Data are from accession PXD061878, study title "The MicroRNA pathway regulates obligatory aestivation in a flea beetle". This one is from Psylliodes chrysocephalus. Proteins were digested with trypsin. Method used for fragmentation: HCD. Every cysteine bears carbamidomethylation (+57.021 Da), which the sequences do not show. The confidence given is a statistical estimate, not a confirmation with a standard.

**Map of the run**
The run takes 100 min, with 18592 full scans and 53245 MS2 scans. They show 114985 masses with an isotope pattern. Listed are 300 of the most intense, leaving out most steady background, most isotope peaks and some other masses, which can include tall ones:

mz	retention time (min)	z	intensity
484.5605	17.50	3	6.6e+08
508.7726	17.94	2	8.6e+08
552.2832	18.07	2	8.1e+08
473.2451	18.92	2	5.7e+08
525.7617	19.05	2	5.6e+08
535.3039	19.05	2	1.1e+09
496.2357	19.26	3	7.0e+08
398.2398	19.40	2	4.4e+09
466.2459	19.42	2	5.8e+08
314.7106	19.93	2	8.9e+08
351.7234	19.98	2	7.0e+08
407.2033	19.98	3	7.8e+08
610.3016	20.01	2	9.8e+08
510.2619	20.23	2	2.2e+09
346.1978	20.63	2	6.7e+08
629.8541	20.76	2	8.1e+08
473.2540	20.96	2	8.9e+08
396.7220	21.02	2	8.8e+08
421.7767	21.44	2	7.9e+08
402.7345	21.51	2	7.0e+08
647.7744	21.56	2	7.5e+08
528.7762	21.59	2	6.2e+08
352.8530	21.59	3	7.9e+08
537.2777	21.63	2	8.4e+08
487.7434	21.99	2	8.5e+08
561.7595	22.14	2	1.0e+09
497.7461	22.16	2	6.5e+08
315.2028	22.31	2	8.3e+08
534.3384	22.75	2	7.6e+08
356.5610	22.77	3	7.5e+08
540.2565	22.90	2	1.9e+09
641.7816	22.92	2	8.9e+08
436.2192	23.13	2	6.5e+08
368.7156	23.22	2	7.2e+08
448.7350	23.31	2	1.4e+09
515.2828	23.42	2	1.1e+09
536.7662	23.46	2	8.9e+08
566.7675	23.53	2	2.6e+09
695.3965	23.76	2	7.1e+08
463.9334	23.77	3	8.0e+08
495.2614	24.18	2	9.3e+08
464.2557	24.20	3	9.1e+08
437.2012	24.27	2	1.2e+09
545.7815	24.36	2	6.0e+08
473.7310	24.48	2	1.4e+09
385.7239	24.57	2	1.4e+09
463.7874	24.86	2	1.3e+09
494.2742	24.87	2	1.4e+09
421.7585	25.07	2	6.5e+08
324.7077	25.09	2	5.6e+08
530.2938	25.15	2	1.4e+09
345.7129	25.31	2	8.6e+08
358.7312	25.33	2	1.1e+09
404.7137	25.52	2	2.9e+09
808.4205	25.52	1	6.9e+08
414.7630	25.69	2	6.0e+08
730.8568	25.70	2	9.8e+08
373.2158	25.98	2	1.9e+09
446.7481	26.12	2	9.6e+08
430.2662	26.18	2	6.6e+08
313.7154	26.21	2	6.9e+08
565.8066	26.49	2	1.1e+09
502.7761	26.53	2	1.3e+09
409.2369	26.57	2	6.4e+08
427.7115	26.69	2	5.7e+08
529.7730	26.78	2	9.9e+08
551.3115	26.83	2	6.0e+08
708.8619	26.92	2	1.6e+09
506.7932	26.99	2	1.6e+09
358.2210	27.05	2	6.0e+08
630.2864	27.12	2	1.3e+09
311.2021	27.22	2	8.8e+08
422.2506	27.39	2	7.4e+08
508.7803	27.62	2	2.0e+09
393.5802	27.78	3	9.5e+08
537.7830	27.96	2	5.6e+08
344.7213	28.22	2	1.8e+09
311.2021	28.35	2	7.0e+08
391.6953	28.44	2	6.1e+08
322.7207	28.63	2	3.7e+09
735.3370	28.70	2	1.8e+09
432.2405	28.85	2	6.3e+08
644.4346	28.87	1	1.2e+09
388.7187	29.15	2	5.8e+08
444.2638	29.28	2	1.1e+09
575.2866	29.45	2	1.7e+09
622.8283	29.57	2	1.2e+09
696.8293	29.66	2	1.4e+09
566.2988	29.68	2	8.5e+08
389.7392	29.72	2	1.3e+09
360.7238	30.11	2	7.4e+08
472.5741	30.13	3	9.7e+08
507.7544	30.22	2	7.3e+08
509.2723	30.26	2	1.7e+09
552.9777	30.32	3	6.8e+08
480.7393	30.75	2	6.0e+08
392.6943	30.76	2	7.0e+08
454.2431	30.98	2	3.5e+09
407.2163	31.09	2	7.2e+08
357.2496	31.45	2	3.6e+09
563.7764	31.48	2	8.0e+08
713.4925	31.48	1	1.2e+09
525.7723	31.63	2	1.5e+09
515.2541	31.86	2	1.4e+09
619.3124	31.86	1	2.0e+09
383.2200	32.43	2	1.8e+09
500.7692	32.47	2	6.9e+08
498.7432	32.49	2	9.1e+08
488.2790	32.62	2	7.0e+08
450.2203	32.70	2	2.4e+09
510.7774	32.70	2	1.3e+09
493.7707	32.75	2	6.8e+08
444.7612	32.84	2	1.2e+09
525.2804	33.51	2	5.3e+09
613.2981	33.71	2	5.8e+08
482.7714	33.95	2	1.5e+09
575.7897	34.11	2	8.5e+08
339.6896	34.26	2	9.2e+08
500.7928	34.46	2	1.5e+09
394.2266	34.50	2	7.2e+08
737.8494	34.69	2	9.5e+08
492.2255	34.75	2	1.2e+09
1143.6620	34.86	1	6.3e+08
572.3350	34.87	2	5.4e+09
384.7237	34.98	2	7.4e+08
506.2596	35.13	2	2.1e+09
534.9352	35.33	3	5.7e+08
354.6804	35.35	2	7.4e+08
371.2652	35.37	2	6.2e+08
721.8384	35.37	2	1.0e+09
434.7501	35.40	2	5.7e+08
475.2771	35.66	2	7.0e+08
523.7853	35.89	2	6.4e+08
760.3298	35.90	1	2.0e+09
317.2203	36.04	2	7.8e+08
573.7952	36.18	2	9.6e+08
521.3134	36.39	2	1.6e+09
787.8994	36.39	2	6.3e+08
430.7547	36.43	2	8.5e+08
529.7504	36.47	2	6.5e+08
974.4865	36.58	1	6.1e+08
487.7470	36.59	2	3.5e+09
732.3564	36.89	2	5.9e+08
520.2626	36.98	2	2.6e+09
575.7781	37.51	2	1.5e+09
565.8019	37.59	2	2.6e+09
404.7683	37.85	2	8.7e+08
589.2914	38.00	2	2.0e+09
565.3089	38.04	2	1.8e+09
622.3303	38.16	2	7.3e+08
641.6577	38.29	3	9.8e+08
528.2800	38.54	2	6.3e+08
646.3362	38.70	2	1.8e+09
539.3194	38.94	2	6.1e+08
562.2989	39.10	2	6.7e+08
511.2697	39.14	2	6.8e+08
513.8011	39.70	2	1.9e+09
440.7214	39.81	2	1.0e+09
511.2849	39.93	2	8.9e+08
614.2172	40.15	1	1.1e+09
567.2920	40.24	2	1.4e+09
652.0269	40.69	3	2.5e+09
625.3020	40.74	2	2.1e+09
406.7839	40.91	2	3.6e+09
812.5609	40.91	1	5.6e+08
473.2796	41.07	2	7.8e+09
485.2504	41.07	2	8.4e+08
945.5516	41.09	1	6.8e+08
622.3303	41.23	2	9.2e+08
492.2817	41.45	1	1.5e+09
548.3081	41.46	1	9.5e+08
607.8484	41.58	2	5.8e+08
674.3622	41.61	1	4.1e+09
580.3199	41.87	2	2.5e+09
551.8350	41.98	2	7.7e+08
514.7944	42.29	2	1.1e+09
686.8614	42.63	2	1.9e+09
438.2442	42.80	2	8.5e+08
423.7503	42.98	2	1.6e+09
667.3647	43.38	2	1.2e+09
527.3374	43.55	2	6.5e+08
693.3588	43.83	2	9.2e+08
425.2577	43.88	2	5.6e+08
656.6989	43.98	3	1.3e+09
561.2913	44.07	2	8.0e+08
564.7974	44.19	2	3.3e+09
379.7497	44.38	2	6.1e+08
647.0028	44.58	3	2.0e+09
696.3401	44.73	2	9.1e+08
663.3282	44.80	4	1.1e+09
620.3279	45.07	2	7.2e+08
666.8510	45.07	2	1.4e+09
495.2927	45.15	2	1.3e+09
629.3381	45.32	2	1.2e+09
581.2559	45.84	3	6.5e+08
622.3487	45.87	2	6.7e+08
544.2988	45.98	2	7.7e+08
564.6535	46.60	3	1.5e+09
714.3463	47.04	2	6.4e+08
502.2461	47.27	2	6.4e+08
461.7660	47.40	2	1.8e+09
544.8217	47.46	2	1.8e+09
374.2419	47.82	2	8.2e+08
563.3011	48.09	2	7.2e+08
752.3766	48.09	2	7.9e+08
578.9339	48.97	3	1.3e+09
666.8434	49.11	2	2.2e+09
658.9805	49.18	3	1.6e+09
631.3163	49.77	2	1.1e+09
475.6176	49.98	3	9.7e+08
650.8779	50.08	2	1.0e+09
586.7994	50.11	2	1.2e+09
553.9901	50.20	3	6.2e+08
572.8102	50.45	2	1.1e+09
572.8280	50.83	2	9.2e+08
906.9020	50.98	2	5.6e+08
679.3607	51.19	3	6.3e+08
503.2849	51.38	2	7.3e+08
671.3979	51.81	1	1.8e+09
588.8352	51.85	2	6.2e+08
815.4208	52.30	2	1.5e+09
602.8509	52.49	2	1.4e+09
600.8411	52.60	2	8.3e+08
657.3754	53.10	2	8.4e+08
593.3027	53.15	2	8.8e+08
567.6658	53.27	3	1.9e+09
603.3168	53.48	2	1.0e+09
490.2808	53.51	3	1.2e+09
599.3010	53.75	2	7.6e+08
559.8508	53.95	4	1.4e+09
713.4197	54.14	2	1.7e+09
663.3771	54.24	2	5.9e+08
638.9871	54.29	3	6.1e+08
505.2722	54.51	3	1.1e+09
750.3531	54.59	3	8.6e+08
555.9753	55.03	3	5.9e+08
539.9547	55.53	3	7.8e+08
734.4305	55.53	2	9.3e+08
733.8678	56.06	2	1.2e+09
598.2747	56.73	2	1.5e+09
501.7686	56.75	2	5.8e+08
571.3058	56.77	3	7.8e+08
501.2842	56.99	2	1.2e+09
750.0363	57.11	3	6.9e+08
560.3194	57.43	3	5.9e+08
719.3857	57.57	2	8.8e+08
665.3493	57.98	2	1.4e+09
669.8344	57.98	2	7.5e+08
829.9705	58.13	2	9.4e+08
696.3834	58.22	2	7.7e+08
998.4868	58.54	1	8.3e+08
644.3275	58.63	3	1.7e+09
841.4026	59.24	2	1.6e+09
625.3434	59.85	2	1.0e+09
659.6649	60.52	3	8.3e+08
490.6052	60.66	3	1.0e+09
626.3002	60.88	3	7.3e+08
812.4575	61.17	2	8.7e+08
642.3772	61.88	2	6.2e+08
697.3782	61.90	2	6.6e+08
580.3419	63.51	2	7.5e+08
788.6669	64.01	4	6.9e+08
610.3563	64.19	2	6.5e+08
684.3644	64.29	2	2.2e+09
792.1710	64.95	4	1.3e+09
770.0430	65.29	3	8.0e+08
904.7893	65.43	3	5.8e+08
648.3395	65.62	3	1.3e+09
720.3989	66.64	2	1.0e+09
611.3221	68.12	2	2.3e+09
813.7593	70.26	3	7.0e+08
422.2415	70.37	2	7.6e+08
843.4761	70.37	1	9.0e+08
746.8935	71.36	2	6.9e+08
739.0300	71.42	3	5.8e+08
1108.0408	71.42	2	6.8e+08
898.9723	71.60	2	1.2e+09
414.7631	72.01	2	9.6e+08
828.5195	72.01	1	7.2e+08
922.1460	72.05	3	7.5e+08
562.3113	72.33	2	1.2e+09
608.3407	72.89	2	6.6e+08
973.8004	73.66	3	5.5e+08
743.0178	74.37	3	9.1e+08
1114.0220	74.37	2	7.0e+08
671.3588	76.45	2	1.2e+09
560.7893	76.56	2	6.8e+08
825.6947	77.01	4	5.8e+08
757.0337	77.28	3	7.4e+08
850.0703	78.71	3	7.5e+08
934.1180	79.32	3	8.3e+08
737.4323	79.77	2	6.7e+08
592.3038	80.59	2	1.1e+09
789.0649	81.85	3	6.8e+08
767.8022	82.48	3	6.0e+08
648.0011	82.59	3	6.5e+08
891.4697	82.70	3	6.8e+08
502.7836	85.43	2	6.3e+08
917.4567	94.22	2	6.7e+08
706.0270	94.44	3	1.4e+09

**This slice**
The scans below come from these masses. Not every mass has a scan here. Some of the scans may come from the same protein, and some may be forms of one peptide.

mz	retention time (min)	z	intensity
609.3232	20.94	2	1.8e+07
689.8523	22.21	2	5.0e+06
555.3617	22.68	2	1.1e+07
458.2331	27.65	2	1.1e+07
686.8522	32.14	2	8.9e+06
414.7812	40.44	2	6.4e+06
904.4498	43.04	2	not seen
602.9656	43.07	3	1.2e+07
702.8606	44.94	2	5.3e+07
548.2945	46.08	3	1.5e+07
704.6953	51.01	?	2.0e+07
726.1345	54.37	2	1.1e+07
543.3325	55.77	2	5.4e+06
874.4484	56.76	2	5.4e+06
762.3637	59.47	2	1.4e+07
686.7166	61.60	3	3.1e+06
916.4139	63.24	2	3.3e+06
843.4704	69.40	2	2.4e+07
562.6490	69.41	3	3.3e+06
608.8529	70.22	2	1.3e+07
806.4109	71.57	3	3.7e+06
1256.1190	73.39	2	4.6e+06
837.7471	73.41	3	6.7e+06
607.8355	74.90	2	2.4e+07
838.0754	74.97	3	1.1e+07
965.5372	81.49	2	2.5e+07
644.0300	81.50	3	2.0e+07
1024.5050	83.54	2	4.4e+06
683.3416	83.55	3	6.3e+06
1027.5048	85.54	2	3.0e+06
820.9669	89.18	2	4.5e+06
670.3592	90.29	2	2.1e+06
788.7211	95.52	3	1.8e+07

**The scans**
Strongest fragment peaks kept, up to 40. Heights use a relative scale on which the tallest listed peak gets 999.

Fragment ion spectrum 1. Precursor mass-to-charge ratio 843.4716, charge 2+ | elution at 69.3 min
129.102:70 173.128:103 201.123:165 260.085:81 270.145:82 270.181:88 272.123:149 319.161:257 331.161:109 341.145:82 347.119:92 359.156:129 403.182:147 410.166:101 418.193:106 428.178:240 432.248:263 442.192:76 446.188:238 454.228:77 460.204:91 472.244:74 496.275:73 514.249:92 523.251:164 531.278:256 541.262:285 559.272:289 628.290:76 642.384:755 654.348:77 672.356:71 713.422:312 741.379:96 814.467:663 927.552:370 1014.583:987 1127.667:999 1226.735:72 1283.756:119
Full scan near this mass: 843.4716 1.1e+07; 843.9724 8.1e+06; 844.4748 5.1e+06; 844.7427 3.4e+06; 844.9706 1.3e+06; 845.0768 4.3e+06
Ion assignments: y1-H2O+ at 129.102, a2+ at 173.128, b2+ at 201.123, b3-H2O+ at 270.145, int GVL at 270.181, int DGV at 272.123, y3+ at 319.161, int SSDG at 347.119, int SDGV at 359.156, b4+ at 403.182, y4+ at 432.248, b5-H2O+ at 442.192, b5+ at 460.204, int PIIGD at 496.275, a6+ at 531.278, b6-H2O+ at 541.262, b6+ at 559.272, y6+ at 642.384, b7-H2O+ at 654.348, b7+ at 672.356, y7+ at 713.422, b8-H2O+ at 741.379, y8+ at 814.467, y9+ at 927.552, y10+ at 1014.583, y11+ at 1127.667, y12+ at 1226.735, y13+ at 1283.756
Proposed sequence: LSSDGVLSITAPIIGDK (0.99)
Protein: SHSP domain-containing protein (PSYICH_LOCUS5558, A0A9P0CUG8)

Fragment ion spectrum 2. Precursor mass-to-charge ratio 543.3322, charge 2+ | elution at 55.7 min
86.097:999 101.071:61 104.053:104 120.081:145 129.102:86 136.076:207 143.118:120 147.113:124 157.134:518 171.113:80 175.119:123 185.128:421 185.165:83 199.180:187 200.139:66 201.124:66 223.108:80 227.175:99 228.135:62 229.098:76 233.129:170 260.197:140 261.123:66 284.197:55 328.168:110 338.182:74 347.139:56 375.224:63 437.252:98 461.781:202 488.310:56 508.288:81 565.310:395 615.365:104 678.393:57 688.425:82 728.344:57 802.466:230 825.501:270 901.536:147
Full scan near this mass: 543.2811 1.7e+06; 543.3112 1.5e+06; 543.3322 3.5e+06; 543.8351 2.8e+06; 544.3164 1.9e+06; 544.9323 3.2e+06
Ion assignments: imm(L/I) at 86.097, y1-H2O+ at 129.102, y1+ at 147.113, a2+ at 157.134, b2+ at 185.128, int LL-CO at 199.180, int SL at 201.124, int LL at 227.175, y2+ at 260.197, b3+ at 284.197, y3+ at 375.224, y4+ at 488.310, y6+ at 688.425, y7+ at 802.466, y8+ at 901.536
Proposed sequence: ALVNSLLDIK (0.99)
Protein: SHSP domain-containing protein (PSYICH_LOCUS5558, A0A9P0CUG8)

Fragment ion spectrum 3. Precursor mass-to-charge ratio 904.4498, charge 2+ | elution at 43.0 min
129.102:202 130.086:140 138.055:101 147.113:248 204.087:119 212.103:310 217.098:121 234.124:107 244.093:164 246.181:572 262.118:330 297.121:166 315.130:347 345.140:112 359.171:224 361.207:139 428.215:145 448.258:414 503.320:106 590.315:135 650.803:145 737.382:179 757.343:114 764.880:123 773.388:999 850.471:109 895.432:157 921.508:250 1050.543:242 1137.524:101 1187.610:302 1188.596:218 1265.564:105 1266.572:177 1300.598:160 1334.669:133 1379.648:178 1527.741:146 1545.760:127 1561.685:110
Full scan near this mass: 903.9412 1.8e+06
Ion assignments: y1-H2O+ at 129.102, y1-NH3+ at 130.086, y1+ at 147.113, int NP at 212.103, a2+ at 234.124, int QD at 244.093, y2+ at 246.181, b2+ at 262.118, int TQD at 345.140, b3+ at 359.171, y3+ at 361.207, y5+ at 590.315, b11-H2O++ at 650.803, y6+ at 737.382, b6+ at 757.343, y13-NH3++ at 764.880, y13++ at 773.388, y7+ at 850.471, precursor-NH3++ at 895.432, y8+ at 921.508, y9+ at 1050.543, y10+ at 1187.610, b11-H2O+ at 1300.598, y11+ at 1334.669, y13-H2O+ at 1527.741, y13+ at 1545.760, b13+ at 1561.685
Proposed sequence: FNPNFHEALFTQDVK picked at isotope +1 (0.99)
Protein: GrpE protein homolog (PSYICH_LOCUS11710, A0A9P0D754)

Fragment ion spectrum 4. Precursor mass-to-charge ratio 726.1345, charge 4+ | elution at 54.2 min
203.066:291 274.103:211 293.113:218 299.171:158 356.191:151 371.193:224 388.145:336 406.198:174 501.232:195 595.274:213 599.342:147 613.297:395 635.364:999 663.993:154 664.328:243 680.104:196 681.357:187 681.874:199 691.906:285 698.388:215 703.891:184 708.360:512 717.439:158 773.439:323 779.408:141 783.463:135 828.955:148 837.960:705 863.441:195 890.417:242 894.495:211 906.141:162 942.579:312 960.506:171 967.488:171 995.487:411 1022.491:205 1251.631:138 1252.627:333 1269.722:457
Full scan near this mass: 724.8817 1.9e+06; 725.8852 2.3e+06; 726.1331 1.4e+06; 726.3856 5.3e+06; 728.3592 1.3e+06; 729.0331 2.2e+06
Ion assignments: none made
Proposed sequence: none found

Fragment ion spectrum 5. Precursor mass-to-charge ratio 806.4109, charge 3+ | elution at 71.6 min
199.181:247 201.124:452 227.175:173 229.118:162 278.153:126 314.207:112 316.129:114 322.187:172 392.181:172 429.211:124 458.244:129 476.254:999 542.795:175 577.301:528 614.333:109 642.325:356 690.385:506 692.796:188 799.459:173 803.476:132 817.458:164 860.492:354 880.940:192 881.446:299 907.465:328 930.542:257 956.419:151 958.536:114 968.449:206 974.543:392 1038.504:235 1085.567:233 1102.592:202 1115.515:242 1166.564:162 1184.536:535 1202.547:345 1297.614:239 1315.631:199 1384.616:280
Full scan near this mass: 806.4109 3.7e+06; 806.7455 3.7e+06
Ion assignments: int LL-CO at 199.181, a2+ at 201.124, int LL at 227.175, b2+ at 229.118, y2+ at 278.153, b3+ at 392.181, y4-H2O+ at 458.244, y4+ at 476.254, y10-H2O++ at 542.795, y5+ at 577.301, a5+ at 614.333, b5+ at 642.325, y6+ at 690.385, y7+ at 803.476, y8+ at 860.492, b8+ at 968.449, y10-NH3+ at 1085.567, y10+ at 1102.592, b9+ at 1115.515, b10-H2O+ at 1184.536, b10+ at 1202.547, b11-H2O+ at 1297.614, b11+ at 1315.631
Proposed sequence: DIYLHPDNFSIQNGLLTPTMK (0.99)
Protein: Long-chain-fatty-acid--CoA ligase (PSYICH_LOCUS9766, A0A9P0D4G9)

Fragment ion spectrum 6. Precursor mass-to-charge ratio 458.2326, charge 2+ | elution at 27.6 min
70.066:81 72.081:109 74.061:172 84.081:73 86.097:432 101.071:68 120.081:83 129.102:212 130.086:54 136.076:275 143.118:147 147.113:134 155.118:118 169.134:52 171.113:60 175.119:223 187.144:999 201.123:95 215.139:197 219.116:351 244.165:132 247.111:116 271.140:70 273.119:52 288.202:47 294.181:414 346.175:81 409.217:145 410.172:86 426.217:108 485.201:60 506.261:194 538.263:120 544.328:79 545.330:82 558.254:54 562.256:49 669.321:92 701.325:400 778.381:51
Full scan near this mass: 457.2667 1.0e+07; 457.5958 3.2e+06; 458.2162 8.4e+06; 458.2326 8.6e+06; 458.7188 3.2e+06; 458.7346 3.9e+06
Ion assignments: a1+ at 74.061, imm(L/I) at 86.097, imm(F) at 120.081, imm(Y) at 136.076, y1+ at 175.119, a2+ at 187.144, b2+ at 215.139, y3+ at 409.217, y4+ at 538.263, y5+ at 701.325
Proposed sequence: TLYESFR (0.98)
Protein: Long-chain-fatty-acid--CoA ligase (PSYICH_LOCUS9766, A0A9P0D4G9)

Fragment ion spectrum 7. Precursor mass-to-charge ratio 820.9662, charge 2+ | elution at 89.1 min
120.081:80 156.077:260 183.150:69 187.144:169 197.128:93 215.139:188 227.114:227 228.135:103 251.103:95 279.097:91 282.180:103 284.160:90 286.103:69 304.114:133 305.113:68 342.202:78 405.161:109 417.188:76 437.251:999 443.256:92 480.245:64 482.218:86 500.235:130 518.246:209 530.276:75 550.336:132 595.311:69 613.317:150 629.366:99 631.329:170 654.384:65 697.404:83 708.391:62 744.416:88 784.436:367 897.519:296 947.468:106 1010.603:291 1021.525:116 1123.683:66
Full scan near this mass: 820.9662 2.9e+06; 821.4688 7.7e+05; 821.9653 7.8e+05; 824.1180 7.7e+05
Ion assignments: imm(F) at 120.081, y1+ at 156.077, a2+ at 187.144, b2-H2O+ at 197.128, b2+ at 215.139, y2+ at 227.114, int PLA at 282.180, b3-H2O+ at 284.160, int STD-H2O at 286.103, int STD at 304.114, int DIL at 342.202, int TSTD at 405.161, y4+ at 437.251, b5-H2O+ at 500.235, b5+ at 518.246, y5+ at 550.336, b6-H2O+ at 613.317, b6+ at 631.329, y6+ at 697.404, b7+ at 744.416, y7+ at 784.436, y8+ at 897.519, y9+ at 1010.603, y10+ at 1123.683
Proposed sequence: LTSTDILISFLPLAH (0.99)
Protein: Long-chain-fatty-acid--CoA ligase (PSYICH_LOCUS9766, A0A9P0D4G9)

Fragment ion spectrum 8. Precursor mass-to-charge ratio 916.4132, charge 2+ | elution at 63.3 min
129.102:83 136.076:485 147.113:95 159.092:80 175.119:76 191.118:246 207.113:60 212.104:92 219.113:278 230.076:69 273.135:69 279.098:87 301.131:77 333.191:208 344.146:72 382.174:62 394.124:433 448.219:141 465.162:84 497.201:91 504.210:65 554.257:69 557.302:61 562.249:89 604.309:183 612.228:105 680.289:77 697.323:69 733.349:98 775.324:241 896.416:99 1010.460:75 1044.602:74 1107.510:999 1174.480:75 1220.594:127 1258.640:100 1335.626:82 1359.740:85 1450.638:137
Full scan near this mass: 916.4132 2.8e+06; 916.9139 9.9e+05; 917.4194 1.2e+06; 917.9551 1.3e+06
Ion assignments: y1-H2O+ at 129.102, imm(Y) at 136.076, y1+ at 147.113, imm(W) at 159.092, a2+ at 191.118, int PN at 212.104, b2+ at 219.113, int YD at 279.098, y2+ at 333.191, int DDL at 344.146, b3+ at 382.174, int YDD at 394.124, y3+ at 448.219, int AYDD at 465.162, b4+ at 497.201, int PNYE at 504.210, y9++ at 554.257, y5+ at 604.309, b5+ at 612.228, y6+ at 733.349, y7+ at 896.416, y8+ at 1010.460, y9+ at 1107.510, y10+ at 1220.594, y11+ at 1335.626, y12+ at 1450.638
Proposed sequence: FAYDDLPNYEGVDWK (0.99)
Protein: Selenoprotein M (PSYICH_LOCUS3945, A0A9P0CHK3)

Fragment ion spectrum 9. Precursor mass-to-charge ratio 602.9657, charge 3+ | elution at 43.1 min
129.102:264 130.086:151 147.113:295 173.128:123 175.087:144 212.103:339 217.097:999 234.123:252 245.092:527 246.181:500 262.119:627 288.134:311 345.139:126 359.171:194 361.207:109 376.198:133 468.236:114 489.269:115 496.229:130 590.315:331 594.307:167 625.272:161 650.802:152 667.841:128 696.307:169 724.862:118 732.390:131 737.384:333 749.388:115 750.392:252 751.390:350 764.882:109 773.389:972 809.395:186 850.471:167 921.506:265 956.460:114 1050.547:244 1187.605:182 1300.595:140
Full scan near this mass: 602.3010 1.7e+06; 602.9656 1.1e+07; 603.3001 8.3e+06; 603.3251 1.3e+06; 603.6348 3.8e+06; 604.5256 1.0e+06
Ion assignments: y1-H2O+ at 129.102, y1-NH3+ at 130.086, y1+ at 147.113, int NP at 212.103, a2+ at 234.123, b2-NH3+ at 245.092, y2+ at 246.181, b2+ at 262.119, int TQD at 345.139, b3+ at 359.171, y3+ at 361.207, y4+ at 489.269, int PNFH at 496.229, y5+ at 590.315, y10++ at 594.307, int PNFHE at 625.272, y11++ at 667.841, int PNFHEA at 696.307, y12++ at 724.862, y6+ at 737.384, y13-NH3++ at 764.882, y13++ at 773.389, y7+ at 850.471, y8+ at 921.506, y9+ at 1050.547, y10+ at 1187.605
Proposed sequence: FNPNFHEALFTQDVK (0.99)
Protein: GrpE protein homolog (PSYICH_LOCUS11710, A0A9P0D754)

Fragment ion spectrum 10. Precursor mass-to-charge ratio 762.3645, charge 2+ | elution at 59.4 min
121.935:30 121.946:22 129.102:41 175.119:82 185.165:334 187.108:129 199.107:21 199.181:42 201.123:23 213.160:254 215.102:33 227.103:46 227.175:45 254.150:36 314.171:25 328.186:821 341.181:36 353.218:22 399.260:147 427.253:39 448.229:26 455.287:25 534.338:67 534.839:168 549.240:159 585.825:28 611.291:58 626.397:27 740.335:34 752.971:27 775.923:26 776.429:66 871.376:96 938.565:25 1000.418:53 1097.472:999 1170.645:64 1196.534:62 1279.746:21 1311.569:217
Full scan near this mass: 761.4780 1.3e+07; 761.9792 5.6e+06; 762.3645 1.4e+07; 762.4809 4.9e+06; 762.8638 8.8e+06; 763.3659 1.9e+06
Ion assignments: y1+ at 175.119, a2+ at 185.165, int VD-CO at 187.108, int PE-CO at 199.107, b2+ at 213.160, int VD at 215.102, int PE at 227.103, int VDV at 314.171, b3+ at 328.186, a4+ at 399.260, b4+ at 427.253, y3+ at 448.229, y8++ at 549.240, y4+ at 611.291, y5+ at 740.335, y6+ at 871.376, y7+ at 1000.418, y8+ at 1097.472, y9+ at 1196.534, y10+ at 1311.569
Proposed sequence: LVDVPEMEYWSR (0.99)
Protein: Long-chain-fatty-acid--CoA ligase (PSYICH_LOCUS9766, A0A9P0D4G9)

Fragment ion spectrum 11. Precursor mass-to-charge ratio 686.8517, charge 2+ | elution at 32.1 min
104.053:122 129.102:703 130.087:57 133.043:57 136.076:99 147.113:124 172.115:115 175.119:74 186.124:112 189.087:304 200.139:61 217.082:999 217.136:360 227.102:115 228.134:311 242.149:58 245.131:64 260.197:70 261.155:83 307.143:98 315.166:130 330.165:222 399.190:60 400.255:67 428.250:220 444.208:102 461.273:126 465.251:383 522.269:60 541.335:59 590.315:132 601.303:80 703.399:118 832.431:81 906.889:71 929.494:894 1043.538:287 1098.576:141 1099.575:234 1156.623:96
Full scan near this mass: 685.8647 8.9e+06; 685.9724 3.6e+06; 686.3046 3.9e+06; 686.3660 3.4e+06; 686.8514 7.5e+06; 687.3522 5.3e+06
Ion assignments: y1-H2O+ at 129.102, y1-NH3+ at 130.087, y1+ at 147.113, a2+ at 189.087, int IN-CO at 200.139, b2+ at 217.082, int PE at 227.102, int IN at 228.134, y2+ at 261.155, int SLN at 315.166, b3+ at 330.165, b4+ at 444.208, y4+ at 461.273, y8++ at 465.251, y9++ at 522.269, y5+ at 590.315, y6+ at 703.399, y8+ at 929.494, y9+ at 1043.538, y10+ at 1156.623
Proposed sequence: SEINPEIESLNK (0.99)
Protein: GrpE protein homolog (PSYICH_LOCUS11710, A0A9P0D754)

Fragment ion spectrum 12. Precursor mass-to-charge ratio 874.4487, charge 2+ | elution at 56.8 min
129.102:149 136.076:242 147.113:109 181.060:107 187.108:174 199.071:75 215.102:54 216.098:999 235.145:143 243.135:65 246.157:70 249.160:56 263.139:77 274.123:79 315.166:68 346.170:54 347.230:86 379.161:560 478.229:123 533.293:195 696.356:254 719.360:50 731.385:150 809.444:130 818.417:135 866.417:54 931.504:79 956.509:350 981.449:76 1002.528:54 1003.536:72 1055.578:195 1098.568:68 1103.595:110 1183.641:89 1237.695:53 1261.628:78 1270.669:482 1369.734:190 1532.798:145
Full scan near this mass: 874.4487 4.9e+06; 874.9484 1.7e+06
Ion assignments: y1-H2O+ at 129.102, imm(Y) at 136.076, y1+ at 147.113, int VS at 187.108, b2-NH3+ at 199.071, b2+ at 216.098, int YV-CO at 235.145, int YV at 263.139, int VSQ at 315.166, y3+ at 347.230, b3+ at 379.161, b4+ at 478.229, y5+ at 533.293, y6+ at 696.356, y7+ at 809.444, y8+ at 956.509, y9+ at 1055.578, y10+ at 1183.641, y11+ at 1270.669, y12+ at 1369.734, y13+ at 1532.798
Proposed sequence: SQYVSQVFIYGESLK (0.99)
Protein: Long-chain-fatty-acid--CoA ligase (PSYICH_LOCUS9766, A0A9P0D4G9)

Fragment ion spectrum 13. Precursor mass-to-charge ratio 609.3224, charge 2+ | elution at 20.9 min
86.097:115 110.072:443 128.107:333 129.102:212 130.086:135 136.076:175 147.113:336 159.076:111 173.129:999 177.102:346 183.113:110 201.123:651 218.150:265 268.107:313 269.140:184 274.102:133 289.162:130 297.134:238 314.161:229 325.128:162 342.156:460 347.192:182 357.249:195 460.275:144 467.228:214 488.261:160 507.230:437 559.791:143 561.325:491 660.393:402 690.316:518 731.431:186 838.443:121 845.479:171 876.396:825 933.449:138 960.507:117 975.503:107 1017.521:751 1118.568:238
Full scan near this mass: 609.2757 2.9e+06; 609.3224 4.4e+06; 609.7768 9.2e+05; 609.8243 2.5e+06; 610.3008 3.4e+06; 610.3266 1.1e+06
Ion assignments: imm(L/I) at 86.097, y1-H2O+ at 129.102, y1-NH3+ at 130.086, y1+ at 147.113, int TG at 159.076, a2+ at 173.129, b2-H2O+ at 183.113, b2+ at 201.123, y2+ at 218.150, int TGD at 274.102, y3+ at 347.192, y4+ at 460.275, y11++ at 559.791, y5+ at 561.325, y6+ at 660.393, y7+ at 731.431, y8+ at 845.479, y9+ at 960.507, y10+ at 1017.521, y11+ at 1118.568
Proposed sequence: VTGDNAVTIEAK (0.99)
Protein: SHSP domain-containing protein (PSYICH_LOCUS5558, A0A9P0CUG8)

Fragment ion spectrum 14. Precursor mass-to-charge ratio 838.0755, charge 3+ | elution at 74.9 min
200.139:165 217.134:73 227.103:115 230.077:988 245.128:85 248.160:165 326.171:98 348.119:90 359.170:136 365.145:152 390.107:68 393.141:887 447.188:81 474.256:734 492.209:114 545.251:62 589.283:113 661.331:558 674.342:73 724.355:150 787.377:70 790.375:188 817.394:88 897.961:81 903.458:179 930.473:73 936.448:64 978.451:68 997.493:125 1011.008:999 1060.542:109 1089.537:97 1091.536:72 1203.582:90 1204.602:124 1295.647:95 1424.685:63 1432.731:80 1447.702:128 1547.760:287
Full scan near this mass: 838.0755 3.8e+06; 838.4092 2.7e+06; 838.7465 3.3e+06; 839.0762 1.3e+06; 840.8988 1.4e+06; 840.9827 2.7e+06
Ion assignments: int PE at 227.103, b2+ at 230.077, y2+ at 248.160, int VPE at 326.171, a3+ at 365.145, b3+ at 393.141, y4+ at 474.256, b4+ at 492.209, y5+ at 589.283, y7+ at 817.394, y16++ at 897.961, y8+ at 930.473, y18++ at 1011.008, y19++ at 1060.542, y11+ at 1295.647, y12+ at 1424.685
Proposed sequence: DNYVPEVSALEHDIIEVDPETK (0.99)
Protein: Small ribosomal subunit protein eS17 (PSYICH_LOCUS2796, A0A9P0CLN7)

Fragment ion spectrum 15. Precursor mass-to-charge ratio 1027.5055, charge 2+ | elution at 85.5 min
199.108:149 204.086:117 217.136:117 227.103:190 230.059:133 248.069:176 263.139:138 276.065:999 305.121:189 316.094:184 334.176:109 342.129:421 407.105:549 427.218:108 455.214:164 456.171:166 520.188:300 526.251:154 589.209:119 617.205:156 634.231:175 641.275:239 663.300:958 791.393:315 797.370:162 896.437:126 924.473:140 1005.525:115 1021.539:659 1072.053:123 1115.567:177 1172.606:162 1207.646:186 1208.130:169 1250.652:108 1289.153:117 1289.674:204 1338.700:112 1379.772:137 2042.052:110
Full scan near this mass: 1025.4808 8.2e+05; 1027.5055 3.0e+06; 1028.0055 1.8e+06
Ion assignments: none made
Proposed sequence: no confident match

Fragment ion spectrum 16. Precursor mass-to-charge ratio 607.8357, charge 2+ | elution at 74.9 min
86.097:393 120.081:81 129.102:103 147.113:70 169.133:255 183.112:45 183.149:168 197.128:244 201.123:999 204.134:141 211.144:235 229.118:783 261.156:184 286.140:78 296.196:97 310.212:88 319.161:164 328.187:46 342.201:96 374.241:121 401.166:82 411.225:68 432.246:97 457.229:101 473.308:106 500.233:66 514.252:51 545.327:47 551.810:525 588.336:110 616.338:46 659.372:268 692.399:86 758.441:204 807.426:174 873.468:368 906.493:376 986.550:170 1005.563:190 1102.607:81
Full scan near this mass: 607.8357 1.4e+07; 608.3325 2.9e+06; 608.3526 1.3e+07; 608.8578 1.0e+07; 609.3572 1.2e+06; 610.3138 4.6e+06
Ion assignments: imm(L/I) at 86.097, y1-H2O+ at 129.102, y1+ at 147.113, a2+ at 201.123, b2+ at 229.118, y2+ at 261.156, int DVA at 286.140, int LDV at 328.187, b3+ at 342.201, y3+ at 374.241, int DVAD at 401.166, b4+ at 457.229, y4+ at 473.308, y5+ at 588.336, y6+ at 659.372, y7+ at 758.441, y8+ at 873.468, y9+ at 986.550
Proposed sequence: DLLDVADVLNK (0.99)
Protein: GrpE protein homolog (PSYICH_LOCUS11710, A0A9P0D754)

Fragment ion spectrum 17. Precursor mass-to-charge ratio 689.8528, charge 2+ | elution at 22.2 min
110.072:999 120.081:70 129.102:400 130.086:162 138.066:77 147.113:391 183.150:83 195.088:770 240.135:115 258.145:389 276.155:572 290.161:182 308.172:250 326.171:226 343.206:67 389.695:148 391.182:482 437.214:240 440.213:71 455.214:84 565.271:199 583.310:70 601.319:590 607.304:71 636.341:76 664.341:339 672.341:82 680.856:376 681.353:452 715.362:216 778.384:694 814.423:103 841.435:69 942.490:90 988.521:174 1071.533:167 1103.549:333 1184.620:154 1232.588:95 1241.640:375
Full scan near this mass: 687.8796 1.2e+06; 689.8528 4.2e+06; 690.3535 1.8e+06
Ion assignments: imm(H) at 110.072, y1-H2O+ at 129.102, y1-NH3+ at 130.086, y1+ at 147.113, b2+ at 195.088, y2-H2O+ at 258.145, y2+ at 276.155, b3-H2O+ at 290.161, b3+ at 308.172, int PID at 326.171, b7++ at 389.695, y3+ at 391.182, b4+ at 437.214, int NPID at 440.213, int PIDE at 455.214, b5+ at 565.271, y5-H2O+ at 583.310, y5+ at 601.319, b6+ at 664.341, y6+ at 715.362, b7+ at 778.384, y7+ at 814.423, y8+ at 942.490, b9+ at 988.521, y9+ at 1071.533, b10+ at 1103.549, y10+ at 1184.620, b11+ at 1232.588, y11+ at 1241.640
Proposed sequence: HGLEQVNPIDEK (0.99)
Protein: GrpE protein homolog (PSYICH_LOCUS11710, A0A9P0D754)

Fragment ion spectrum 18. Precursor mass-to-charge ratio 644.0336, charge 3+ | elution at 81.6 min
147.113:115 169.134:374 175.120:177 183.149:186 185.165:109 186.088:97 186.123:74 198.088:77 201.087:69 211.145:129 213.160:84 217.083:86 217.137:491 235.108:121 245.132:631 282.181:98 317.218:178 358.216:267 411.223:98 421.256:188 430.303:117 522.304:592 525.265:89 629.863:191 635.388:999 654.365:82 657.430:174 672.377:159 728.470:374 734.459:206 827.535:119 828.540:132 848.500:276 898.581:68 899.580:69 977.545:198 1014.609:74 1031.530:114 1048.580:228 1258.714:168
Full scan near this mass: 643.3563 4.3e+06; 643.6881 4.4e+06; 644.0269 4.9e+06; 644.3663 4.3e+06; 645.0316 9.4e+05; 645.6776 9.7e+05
Ion assignments: y1+ at 175.120, int PL-CO at 183.149, int LV-CO at 185.165, int AE at 201.087, int PL at 211.145, int LV at 213.160, a2+ at 217.137, b2+ at 245.132, int APL at 282.181, b3+ at 358.216, int PLAE at 411.223, y3+ at 421.256, y4+ at 522.304, int PLAEN at 525.265, y11++ at 629.863, y5+ at 635.388, b7-H2O+ at 654.365, b7+ at 672.377, y6+ at 734.459, y7+ at 848.500, y8+ at 977.545, y9+ at 1048.580, y11+ at 1258.714
Proposed sequence: LMLVGSAPLAENVLTFVR (0.99)
Protein: Long-chain-fatty-acid--CoA ligase (PSYICH_LOCUS9766, A0A9P0D4G9)

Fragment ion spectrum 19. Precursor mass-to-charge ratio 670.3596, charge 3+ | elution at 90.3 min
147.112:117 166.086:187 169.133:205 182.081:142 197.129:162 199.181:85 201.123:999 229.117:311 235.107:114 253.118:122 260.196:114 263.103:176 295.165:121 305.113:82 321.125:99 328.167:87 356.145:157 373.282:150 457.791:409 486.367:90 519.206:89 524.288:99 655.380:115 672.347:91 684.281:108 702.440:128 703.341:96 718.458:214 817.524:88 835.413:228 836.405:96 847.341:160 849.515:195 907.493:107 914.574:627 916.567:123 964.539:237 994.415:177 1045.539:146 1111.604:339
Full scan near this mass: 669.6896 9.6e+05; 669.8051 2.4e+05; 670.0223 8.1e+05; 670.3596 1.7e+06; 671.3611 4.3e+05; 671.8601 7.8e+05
Ion assignments: y1+ at 147.112, y2+ at 260.196, int PVM at 328.167, int PEE at 356.145, y3+ at 373.282, y8++ at 457.791, y4+ at 486.367, int PEEY at 519.206, int PVMTIL at 655.380, b6+ at 684.281, y6+ at 718.458, y7+ at 817.524, b7+ at 847.341, y8+ at 914.574, b8+ at 994.415
Proposed sequence: VDNPEEYFVPVMTILLK picked at isotope +2 (0.99)
Protein: Transportin-1 (PSYICH_LOCUS1826, A0A9P0G5B1)

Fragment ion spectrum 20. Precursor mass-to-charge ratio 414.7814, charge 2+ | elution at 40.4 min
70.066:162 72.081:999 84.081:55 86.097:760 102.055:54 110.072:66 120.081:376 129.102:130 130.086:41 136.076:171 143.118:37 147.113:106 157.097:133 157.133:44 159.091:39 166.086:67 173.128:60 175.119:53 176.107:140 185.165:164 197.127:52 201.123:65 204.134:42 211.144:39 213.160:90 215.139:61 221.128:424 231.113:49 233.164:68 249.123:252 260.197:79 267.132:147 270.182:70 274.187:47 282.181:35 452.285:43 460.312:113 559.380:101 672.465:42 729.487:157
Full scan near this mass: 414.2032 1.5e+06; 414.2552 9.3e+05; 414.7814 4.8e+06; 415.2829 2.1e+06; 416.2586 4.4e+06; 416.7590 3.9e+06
Ion assignments: imm(V) at 72.081, imm(K-NH3) at 84.081, imm(L/I) at 86.097, a2+ at 129.102, y1-NH3+ at 130.086, y1+ at 147.113, b2+ at 157.097, int SI-CO at 173.128, int LV-CO at 185.165, int SI at 201.123, int LV at 213.160, y2+ at 260.197, b3+ at 270.182, y4+ at 460.312, y5+ at 559.380, y6+ at 672.465, y7+ at 729.487
Proposed sequence: VGLVSIIK (0.75); else VGLVSILK (0.25)
Protein: Cytochrome P450 (PSYICH_LOCUS5035, A0A9P0CPW0)

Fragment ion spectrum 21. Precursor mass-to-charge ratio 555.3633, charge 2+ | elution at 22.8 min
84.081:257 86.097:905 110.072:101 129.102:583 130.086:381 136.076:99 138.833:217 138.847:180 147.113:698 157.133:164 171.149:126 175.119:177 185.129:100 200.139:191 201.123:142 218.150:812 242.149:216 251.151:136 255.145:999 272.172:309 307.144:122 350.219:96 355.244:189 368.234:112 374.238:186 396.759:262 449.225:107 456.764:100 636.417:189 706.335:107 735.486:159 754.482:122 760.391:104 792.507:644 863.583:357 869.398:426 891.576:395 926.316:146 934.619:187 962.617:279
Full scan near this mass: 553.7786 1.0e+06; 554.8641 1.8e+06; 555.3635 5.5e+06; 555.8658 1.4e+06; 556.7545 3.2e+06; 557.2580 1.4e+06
Ion assignments: imm(K-NH3) at 84.081, imm(L/I) at 86.097, y1-H2O+ at 129.102, y1-NH3+ at 130.086, y1+ at 147.113, int AL-CO at 157.133, a2+ at 171.149, int AL at 185.129, y2-H2O+ at 200.139, y2-NH3+ at 201.123, y2+ at 218.150, b3+ at 355.244, y4+ at 374.238, b8++ at 396.759, b6+ at 636.417, b7+ at 735.486, y8+ at 754.482, b8+ at 792.507, a9+ at 863.583, b9+ at 891.576, a10+ at 934.619, b10+ at 962.617
Proposed sequence: VVRPALVGVAK picked at isotope +1 (0.99)
Protein: GrpE protein homolog (PSYICH_LOCUS11710, A0A9P0D754)

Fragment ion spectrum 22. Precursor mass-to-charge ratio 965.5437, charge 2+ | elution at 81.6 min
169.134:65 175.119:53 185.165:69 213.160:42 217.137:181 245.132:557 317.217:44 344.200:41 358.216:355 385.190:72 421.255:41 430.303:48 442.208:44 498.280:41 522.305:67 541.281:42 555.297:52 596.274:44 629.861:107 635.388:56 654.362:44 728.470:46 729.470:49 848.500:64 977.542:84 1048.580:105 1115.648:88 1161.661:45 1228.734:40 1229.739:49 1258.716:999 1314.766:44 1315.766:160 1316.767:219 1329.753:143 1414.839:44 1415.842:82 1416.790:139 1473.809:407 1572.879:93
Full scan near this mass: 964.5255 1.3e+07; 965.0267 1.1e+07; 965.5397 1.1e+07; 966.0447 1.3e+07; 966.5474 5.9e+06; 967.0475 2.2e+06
The same neutral mass as scan 18, at another charge and at about the same time. Shared peaks include that scan's y3+, y4+, y5+, y7+, y8+, y9+, y11+ and y11++.
Ion assignments: y1+ at 175.119, int LV-CO at 185.165, int LV at 213.160, a2+ at 217.137, b2+ at 245.132, int MLV at 344.200, b3+ at 358.216, y3+ at 421.255, y4+ at 522.305, y11++ at 629.861, y5+ at 635.388, b7-H2O+ at 654.362, y7+ at 848.500, y8+ at 977.542, y9+ at 1048.580, y10+ at 1161.661, y11+ at 1258.716, y12+ at 1329.753, y13+ at 1416.790, y14+ at 1473.809, y15+ at 1572.879
Proposed sequence: LMLVGSAPLAENVLTFVR (0.99)
Protein: Long-chain-fatty-acid--CoA ligase (PSYICH_LOCUS9766, A0A9P0D4G9)

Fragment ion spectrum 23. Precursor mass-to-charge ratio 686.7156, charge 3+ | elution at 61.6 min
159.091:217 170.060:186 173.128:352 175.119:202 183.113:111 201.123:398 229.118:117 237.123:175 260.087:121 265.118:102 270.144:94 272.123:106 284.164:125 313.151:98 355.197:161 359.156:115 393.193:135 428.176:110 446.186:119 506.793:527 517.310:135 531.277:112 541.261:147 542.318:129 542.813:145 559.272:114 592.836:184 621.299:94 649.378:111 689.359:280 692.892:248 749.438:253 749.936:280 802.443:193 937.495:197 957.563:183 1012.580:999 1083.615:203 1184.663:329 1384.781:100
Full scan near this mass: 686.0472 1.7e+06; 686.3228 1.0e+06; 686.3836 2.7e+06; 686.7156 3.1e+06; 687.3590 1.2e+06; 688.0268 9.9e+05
Ion assignments: a2+ at 173.128, y1+ at 175.119, b2-H2O+ at 183.113, b2+ at 201.123, int SDG at 260.087, b3-H2O+ at 270.144, int DGV at 272.123, int SDGV at 359.156, y9++ at 506.793, y4+ at 517.310, a6+ at 531.277, b6-H2O+ at 541.261, b6+ at 559.272, y11++ at 592.836, y12++ at 649.378, y6+ at 689.359, y13++ at 692.892, y14++ at 749.438, y14++ M+1 at 749.936, y7+ at 802.443, y9+ at 1012.580, y10+ at 1083.615, y11+ at 1184.663, y13+ at 1384.781
Proposed sequence: LSSDGVLSITAPIIGDKVDR picked at isotope +2 (0.99)
Protein: SHSP domain-containing protein (PSYICH_LOCUS5558, A0A9P0CUG8)

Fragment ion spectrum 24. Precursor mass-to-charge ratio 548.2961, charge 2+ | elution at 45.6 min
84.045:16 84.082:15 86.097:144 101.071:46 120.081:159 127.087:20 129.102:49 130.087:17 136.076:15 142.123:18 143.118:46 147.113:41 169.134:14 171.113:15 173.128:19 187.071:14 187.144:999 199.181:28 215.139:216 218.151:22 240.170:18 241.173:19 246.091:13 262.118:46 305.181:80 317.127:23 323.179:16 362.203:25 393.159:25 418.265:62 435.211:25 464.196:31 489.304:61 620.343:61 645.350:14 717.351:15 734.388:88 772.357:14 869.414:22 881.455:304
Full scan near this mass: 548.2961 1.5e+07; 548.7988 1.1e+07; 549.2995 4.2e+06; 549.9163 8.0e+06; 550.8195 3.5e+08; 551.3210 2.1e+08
Ion assignments: imm(K-NH3) at 84.082, imm(L/I) at 86.097, imm(F) at 120.081, y1-H2O+ at 129.102, y1-NH3+ at 130.087, y1+ at 147.113, a2+ at 187.144, b2+ at 215.139, y2+ at 218.151, int NM at 246.091, int FN at 262.118, y3+ at 305.181, int NMA at 317.127, b3+ at 362.203, int FNM at 393.159, y4+ at 418.265, int FNMA at 464.196, y5+ at 489.304, y6+ at 620.343, y7-NH3+ at 717.351, y7+ at 734.388, y8+ at 881.455
Proposed sequence: TIFNMALSAK (0.99)
Protein: Long-chain-fatty-acid--CoA ligase (PSYICH_LOCUS9766, A0A9P0D4G9)

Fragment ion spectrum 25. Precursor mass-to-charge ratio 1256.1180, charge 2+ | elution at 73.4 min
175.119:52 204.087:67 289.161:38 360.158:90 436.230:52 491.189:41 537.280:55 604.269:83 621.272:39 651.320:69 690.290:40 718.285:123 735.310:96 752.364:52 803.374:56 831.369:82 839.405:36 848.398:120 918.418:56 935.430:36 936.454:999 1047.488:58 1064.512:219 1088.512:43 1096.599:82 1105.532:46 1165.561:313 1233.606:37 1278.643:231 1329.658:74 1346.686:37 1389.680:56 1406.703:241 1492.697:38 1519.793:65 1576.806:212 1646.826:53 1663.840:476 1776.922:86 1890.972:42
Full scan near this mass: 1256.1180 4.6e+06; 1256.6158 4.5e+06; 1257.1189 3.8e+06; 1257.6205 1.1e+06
Ion assignments: y1+ at 175.119, y2+ at 289.161, b3+ at 360.158, y3+ at 436.230, int DFNN at 491.189, y4+ at 537.280, b5+ at 621.272, y5+ at 651.320, b6-NH3+ at 718.285, b6+ at 735.310, y6+ at 752.364, b7-NH3+ at 831.369, y7+ at 839.405, b7+ at 848.398, b8+ at 935.430, y8+ at 936.454, y9-NH3+ at 1047.488, y9+ at 1064.512, b10-NH3+ at 1088.512, b10+ at 1105.532, y10+ at 1165.561, y11+ at 1278.643, b12-NH3+ at 1329.658, b12+ at 1346.686, y12-NH3+ at 1389.680, y12+ at 1406.703, y13+ at 1519.793, y14+ at 1576.806, y15-NH3+ at 1646.826, y15+ at 1663.840, y16+ at 1776.922, y17+ at 1890.972
Proposed sequence: MLDFNNISGLQLTQPSTNTFNR (0.99)
Protein: Small ribosomal subunit protein eS17 (PSYICH_LOCUS2796, A0A9P0CLN7)

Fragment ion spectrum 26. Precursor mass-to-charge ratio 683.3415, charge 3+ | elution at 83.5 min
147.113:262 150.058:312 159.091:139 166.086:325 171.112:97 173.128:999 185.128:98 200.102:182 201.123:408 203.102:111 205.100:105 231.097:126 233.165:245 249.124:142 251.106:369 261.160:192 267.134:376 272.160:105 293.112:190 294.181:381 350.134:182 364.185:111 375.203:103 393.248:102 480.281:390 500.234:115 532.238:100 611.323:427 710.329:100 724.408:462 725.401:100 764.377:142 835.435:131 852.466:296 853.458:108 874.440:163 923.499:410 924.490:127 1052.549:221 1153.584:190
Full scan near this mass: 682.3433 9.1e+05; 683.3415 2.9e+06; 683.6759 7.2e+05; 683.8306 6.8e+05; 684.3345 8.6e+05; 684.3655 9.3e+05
Ion assignments: y1+ at 147.113, int GL at 171.112, a2+ at 173.128, int AQ at 200.102, b2+ at 201.123, int TE-CO at 203.102, int TE at 231.097, int GLT at 272.160, int YE at 293.112, y2+ at 294.181, int YEG at 350.134, b3+ at 364.185, y3+ at 393.248, y4+ at 480.281, b5-H2O+ at 532.238, y5+ at 611.323, y6+ at 724.408, b7+ at 764.377, y7-NH3+ at 835.435, y7+ at 852.466, y8+ at 923.499, y9+ at 1052.549, y10+ at 1153.584
Proposed sequence: SLYEGLTMTEAQLMSVFK (0.99)
Protein: GrpE protein homolog (PSYICH_LOCUS11710, A0A9P0D754)

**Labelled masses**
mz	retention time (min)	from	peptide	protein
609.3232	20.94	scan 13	VTGDNAVTIEAK	SHSP domain-containing protein (A0A9P0CUG8)
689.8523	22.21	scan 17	HGLEQVNPIDEK	GrpE protein homolog (A0A9P0D754)
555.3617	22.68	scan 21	VVRPALVGVAK picked at isotope +1	GrpE protein homolog (A0A9P0D754)
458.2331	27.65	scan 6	TLYESFR	Long-chain-fatty-acid--CoA ligase (A0A9P0D4G9)
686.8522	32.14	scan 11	SEINPEIESLNK	GrpE protein homolog (A0A9P0D754)
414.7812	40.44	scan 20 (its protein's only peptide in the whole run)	VGLVSIIK (I or L uncertain)	Cytochrome P450 (A0A9P0CPW0) (rests on one peptide)
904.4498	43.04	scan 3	FNPNFHEALFTQDVK picked at isotope +1	GrpE protein homolog (A0A9P0D754)
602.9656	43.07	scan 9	FNPNFHEALFTQDVK	GrpE protein homolog (A0A9P0D754)
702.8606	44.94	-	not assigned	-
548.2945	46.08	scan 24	TIFNMALSAK	Long-chain-fatty-acid--CoA ligase (A0A9P0D4G9)
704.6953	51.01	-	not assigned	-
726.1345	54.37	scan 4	not assigned	-
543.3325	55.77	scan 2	ALVNSLLDIK	SHSP domain-containing protein (A0A9P0CUG8)
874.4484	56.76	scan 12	SQYVSQVFIYGESLK	Long-chain-fatty-acid--CoA ligase (A0A9P0D4G9)
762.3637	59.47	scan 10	LVDVPEMEYWSR	Long-chain-fatty-acid--CoA ligase (A0A9P0D4G9)
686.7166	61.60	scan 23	LSSDGVLSITAPIIGDKVDR picked at isotope +2	SHSP domain-containing protein (A0A9P0CUG8)
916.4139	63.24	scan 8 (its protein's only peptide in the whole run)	FAYDDLPNYEGVDWK	Selenoprotein M (A0A9P0CHK3) (rests on one peptide)
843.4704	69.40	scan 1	LSSDGVLSITAPIIGDK	SHSP domain-containing protein (A0A9P0CUG8)
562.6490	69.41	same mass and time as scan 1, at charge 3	LSSDGVLSITAPIIGDK	SHSP domain-containing protein (A0A9P0CUG8)
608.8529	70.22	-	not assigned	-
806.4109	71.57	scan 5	DIYLHPDNFSIQNGLLTPTMK	Long-chain-fatty-acid--CoA ligase (A0A9P0D4G9)
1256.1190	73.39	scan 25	MLDFNNISGLQLTQPSTNTFNR	Small ribosomal subunit protein eS17 (A0A9P0CLN7)
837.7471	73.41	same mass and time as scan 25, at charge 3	MLDFNNISGLQLTQPSTNTFNR	Small ribosomal subunit protein eS17 (A0A9P0CLN7)
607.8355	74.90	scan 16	DLLDVADVLNK	GrpE protein homolog (A0A9P0D754)
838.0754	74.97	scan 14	DNYVPEVSALEHDIIEVDPETK	Small ribosomal subunit protein eS17 (A0A9P0CLN7)
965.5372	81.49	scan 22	LMLVGSAPLAENVLTFVR	Long-chain-fatty-acid--CoA ligase (A0A9P0D4G9)
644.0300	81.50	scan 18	LMLVGSAPLAENVLTFVR	Long-chain-fatty-acid--CoA ligase (A0A9P0D4G9)
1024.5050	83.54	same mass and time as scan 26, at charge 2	SLYEGLTMTEAQLMSVFK	GrpE protein homolog (A0A9P0D754)
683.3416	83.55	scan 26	SLYEGLTMTEAQLMSVFK	GrpE protein homolog (A0A9P0D754)
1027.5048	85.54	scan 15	not assigned	-
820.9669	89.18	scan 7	LTSTDILISFLPLAH	Long-chain-fatty-acid--CoA ligase (A0A9P0D4G9)
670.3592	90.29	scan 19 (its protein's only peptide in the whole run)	VDNPEEYFVPVMTILLK picked at isotope +2	Transportin-1 (A0A9P0G5B1) (rests on one peptide)
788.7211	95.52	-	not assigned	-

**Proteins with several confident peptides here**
- Scans 1, 2, 13 and 23: 4 peptides of SHSP domain-containing protein (PSYICH_LOCUS5558, A0A9P0CUG8). These scans cover residues 36-45, 84-95 and 129-148 of its 170 residues.
- Scans 3, 9, 11, 16, 17, 21 and 26: 6 peptides of GrpE protein homolog (PSYICH_LOCUS11710, A0A9P0D754). These scans cover residues 51-62, 110-120, 138-155, 157-183 and 204-214 of its 214 residues.
- Scans 5, 6, 7, 10, 12, 18, 22 and 24: 7 peptides of Long-chain-fatty-acid--CoA ligase (PSYICH_LOCUS9766, A0A9P0D4G9). These scans cover residues 58-64, 273-287, 352-361, 394-411, 455-466, 544-558 and 619-639 of its 661 residues.
- Scans 14 and 25: 2 peptides of Small ribosomal subunit protein eS17 (PSYICH_LOCUS2796, A0A9P0CLN7). These scans cover residues 82-103 and 108-129 of its 131 residues.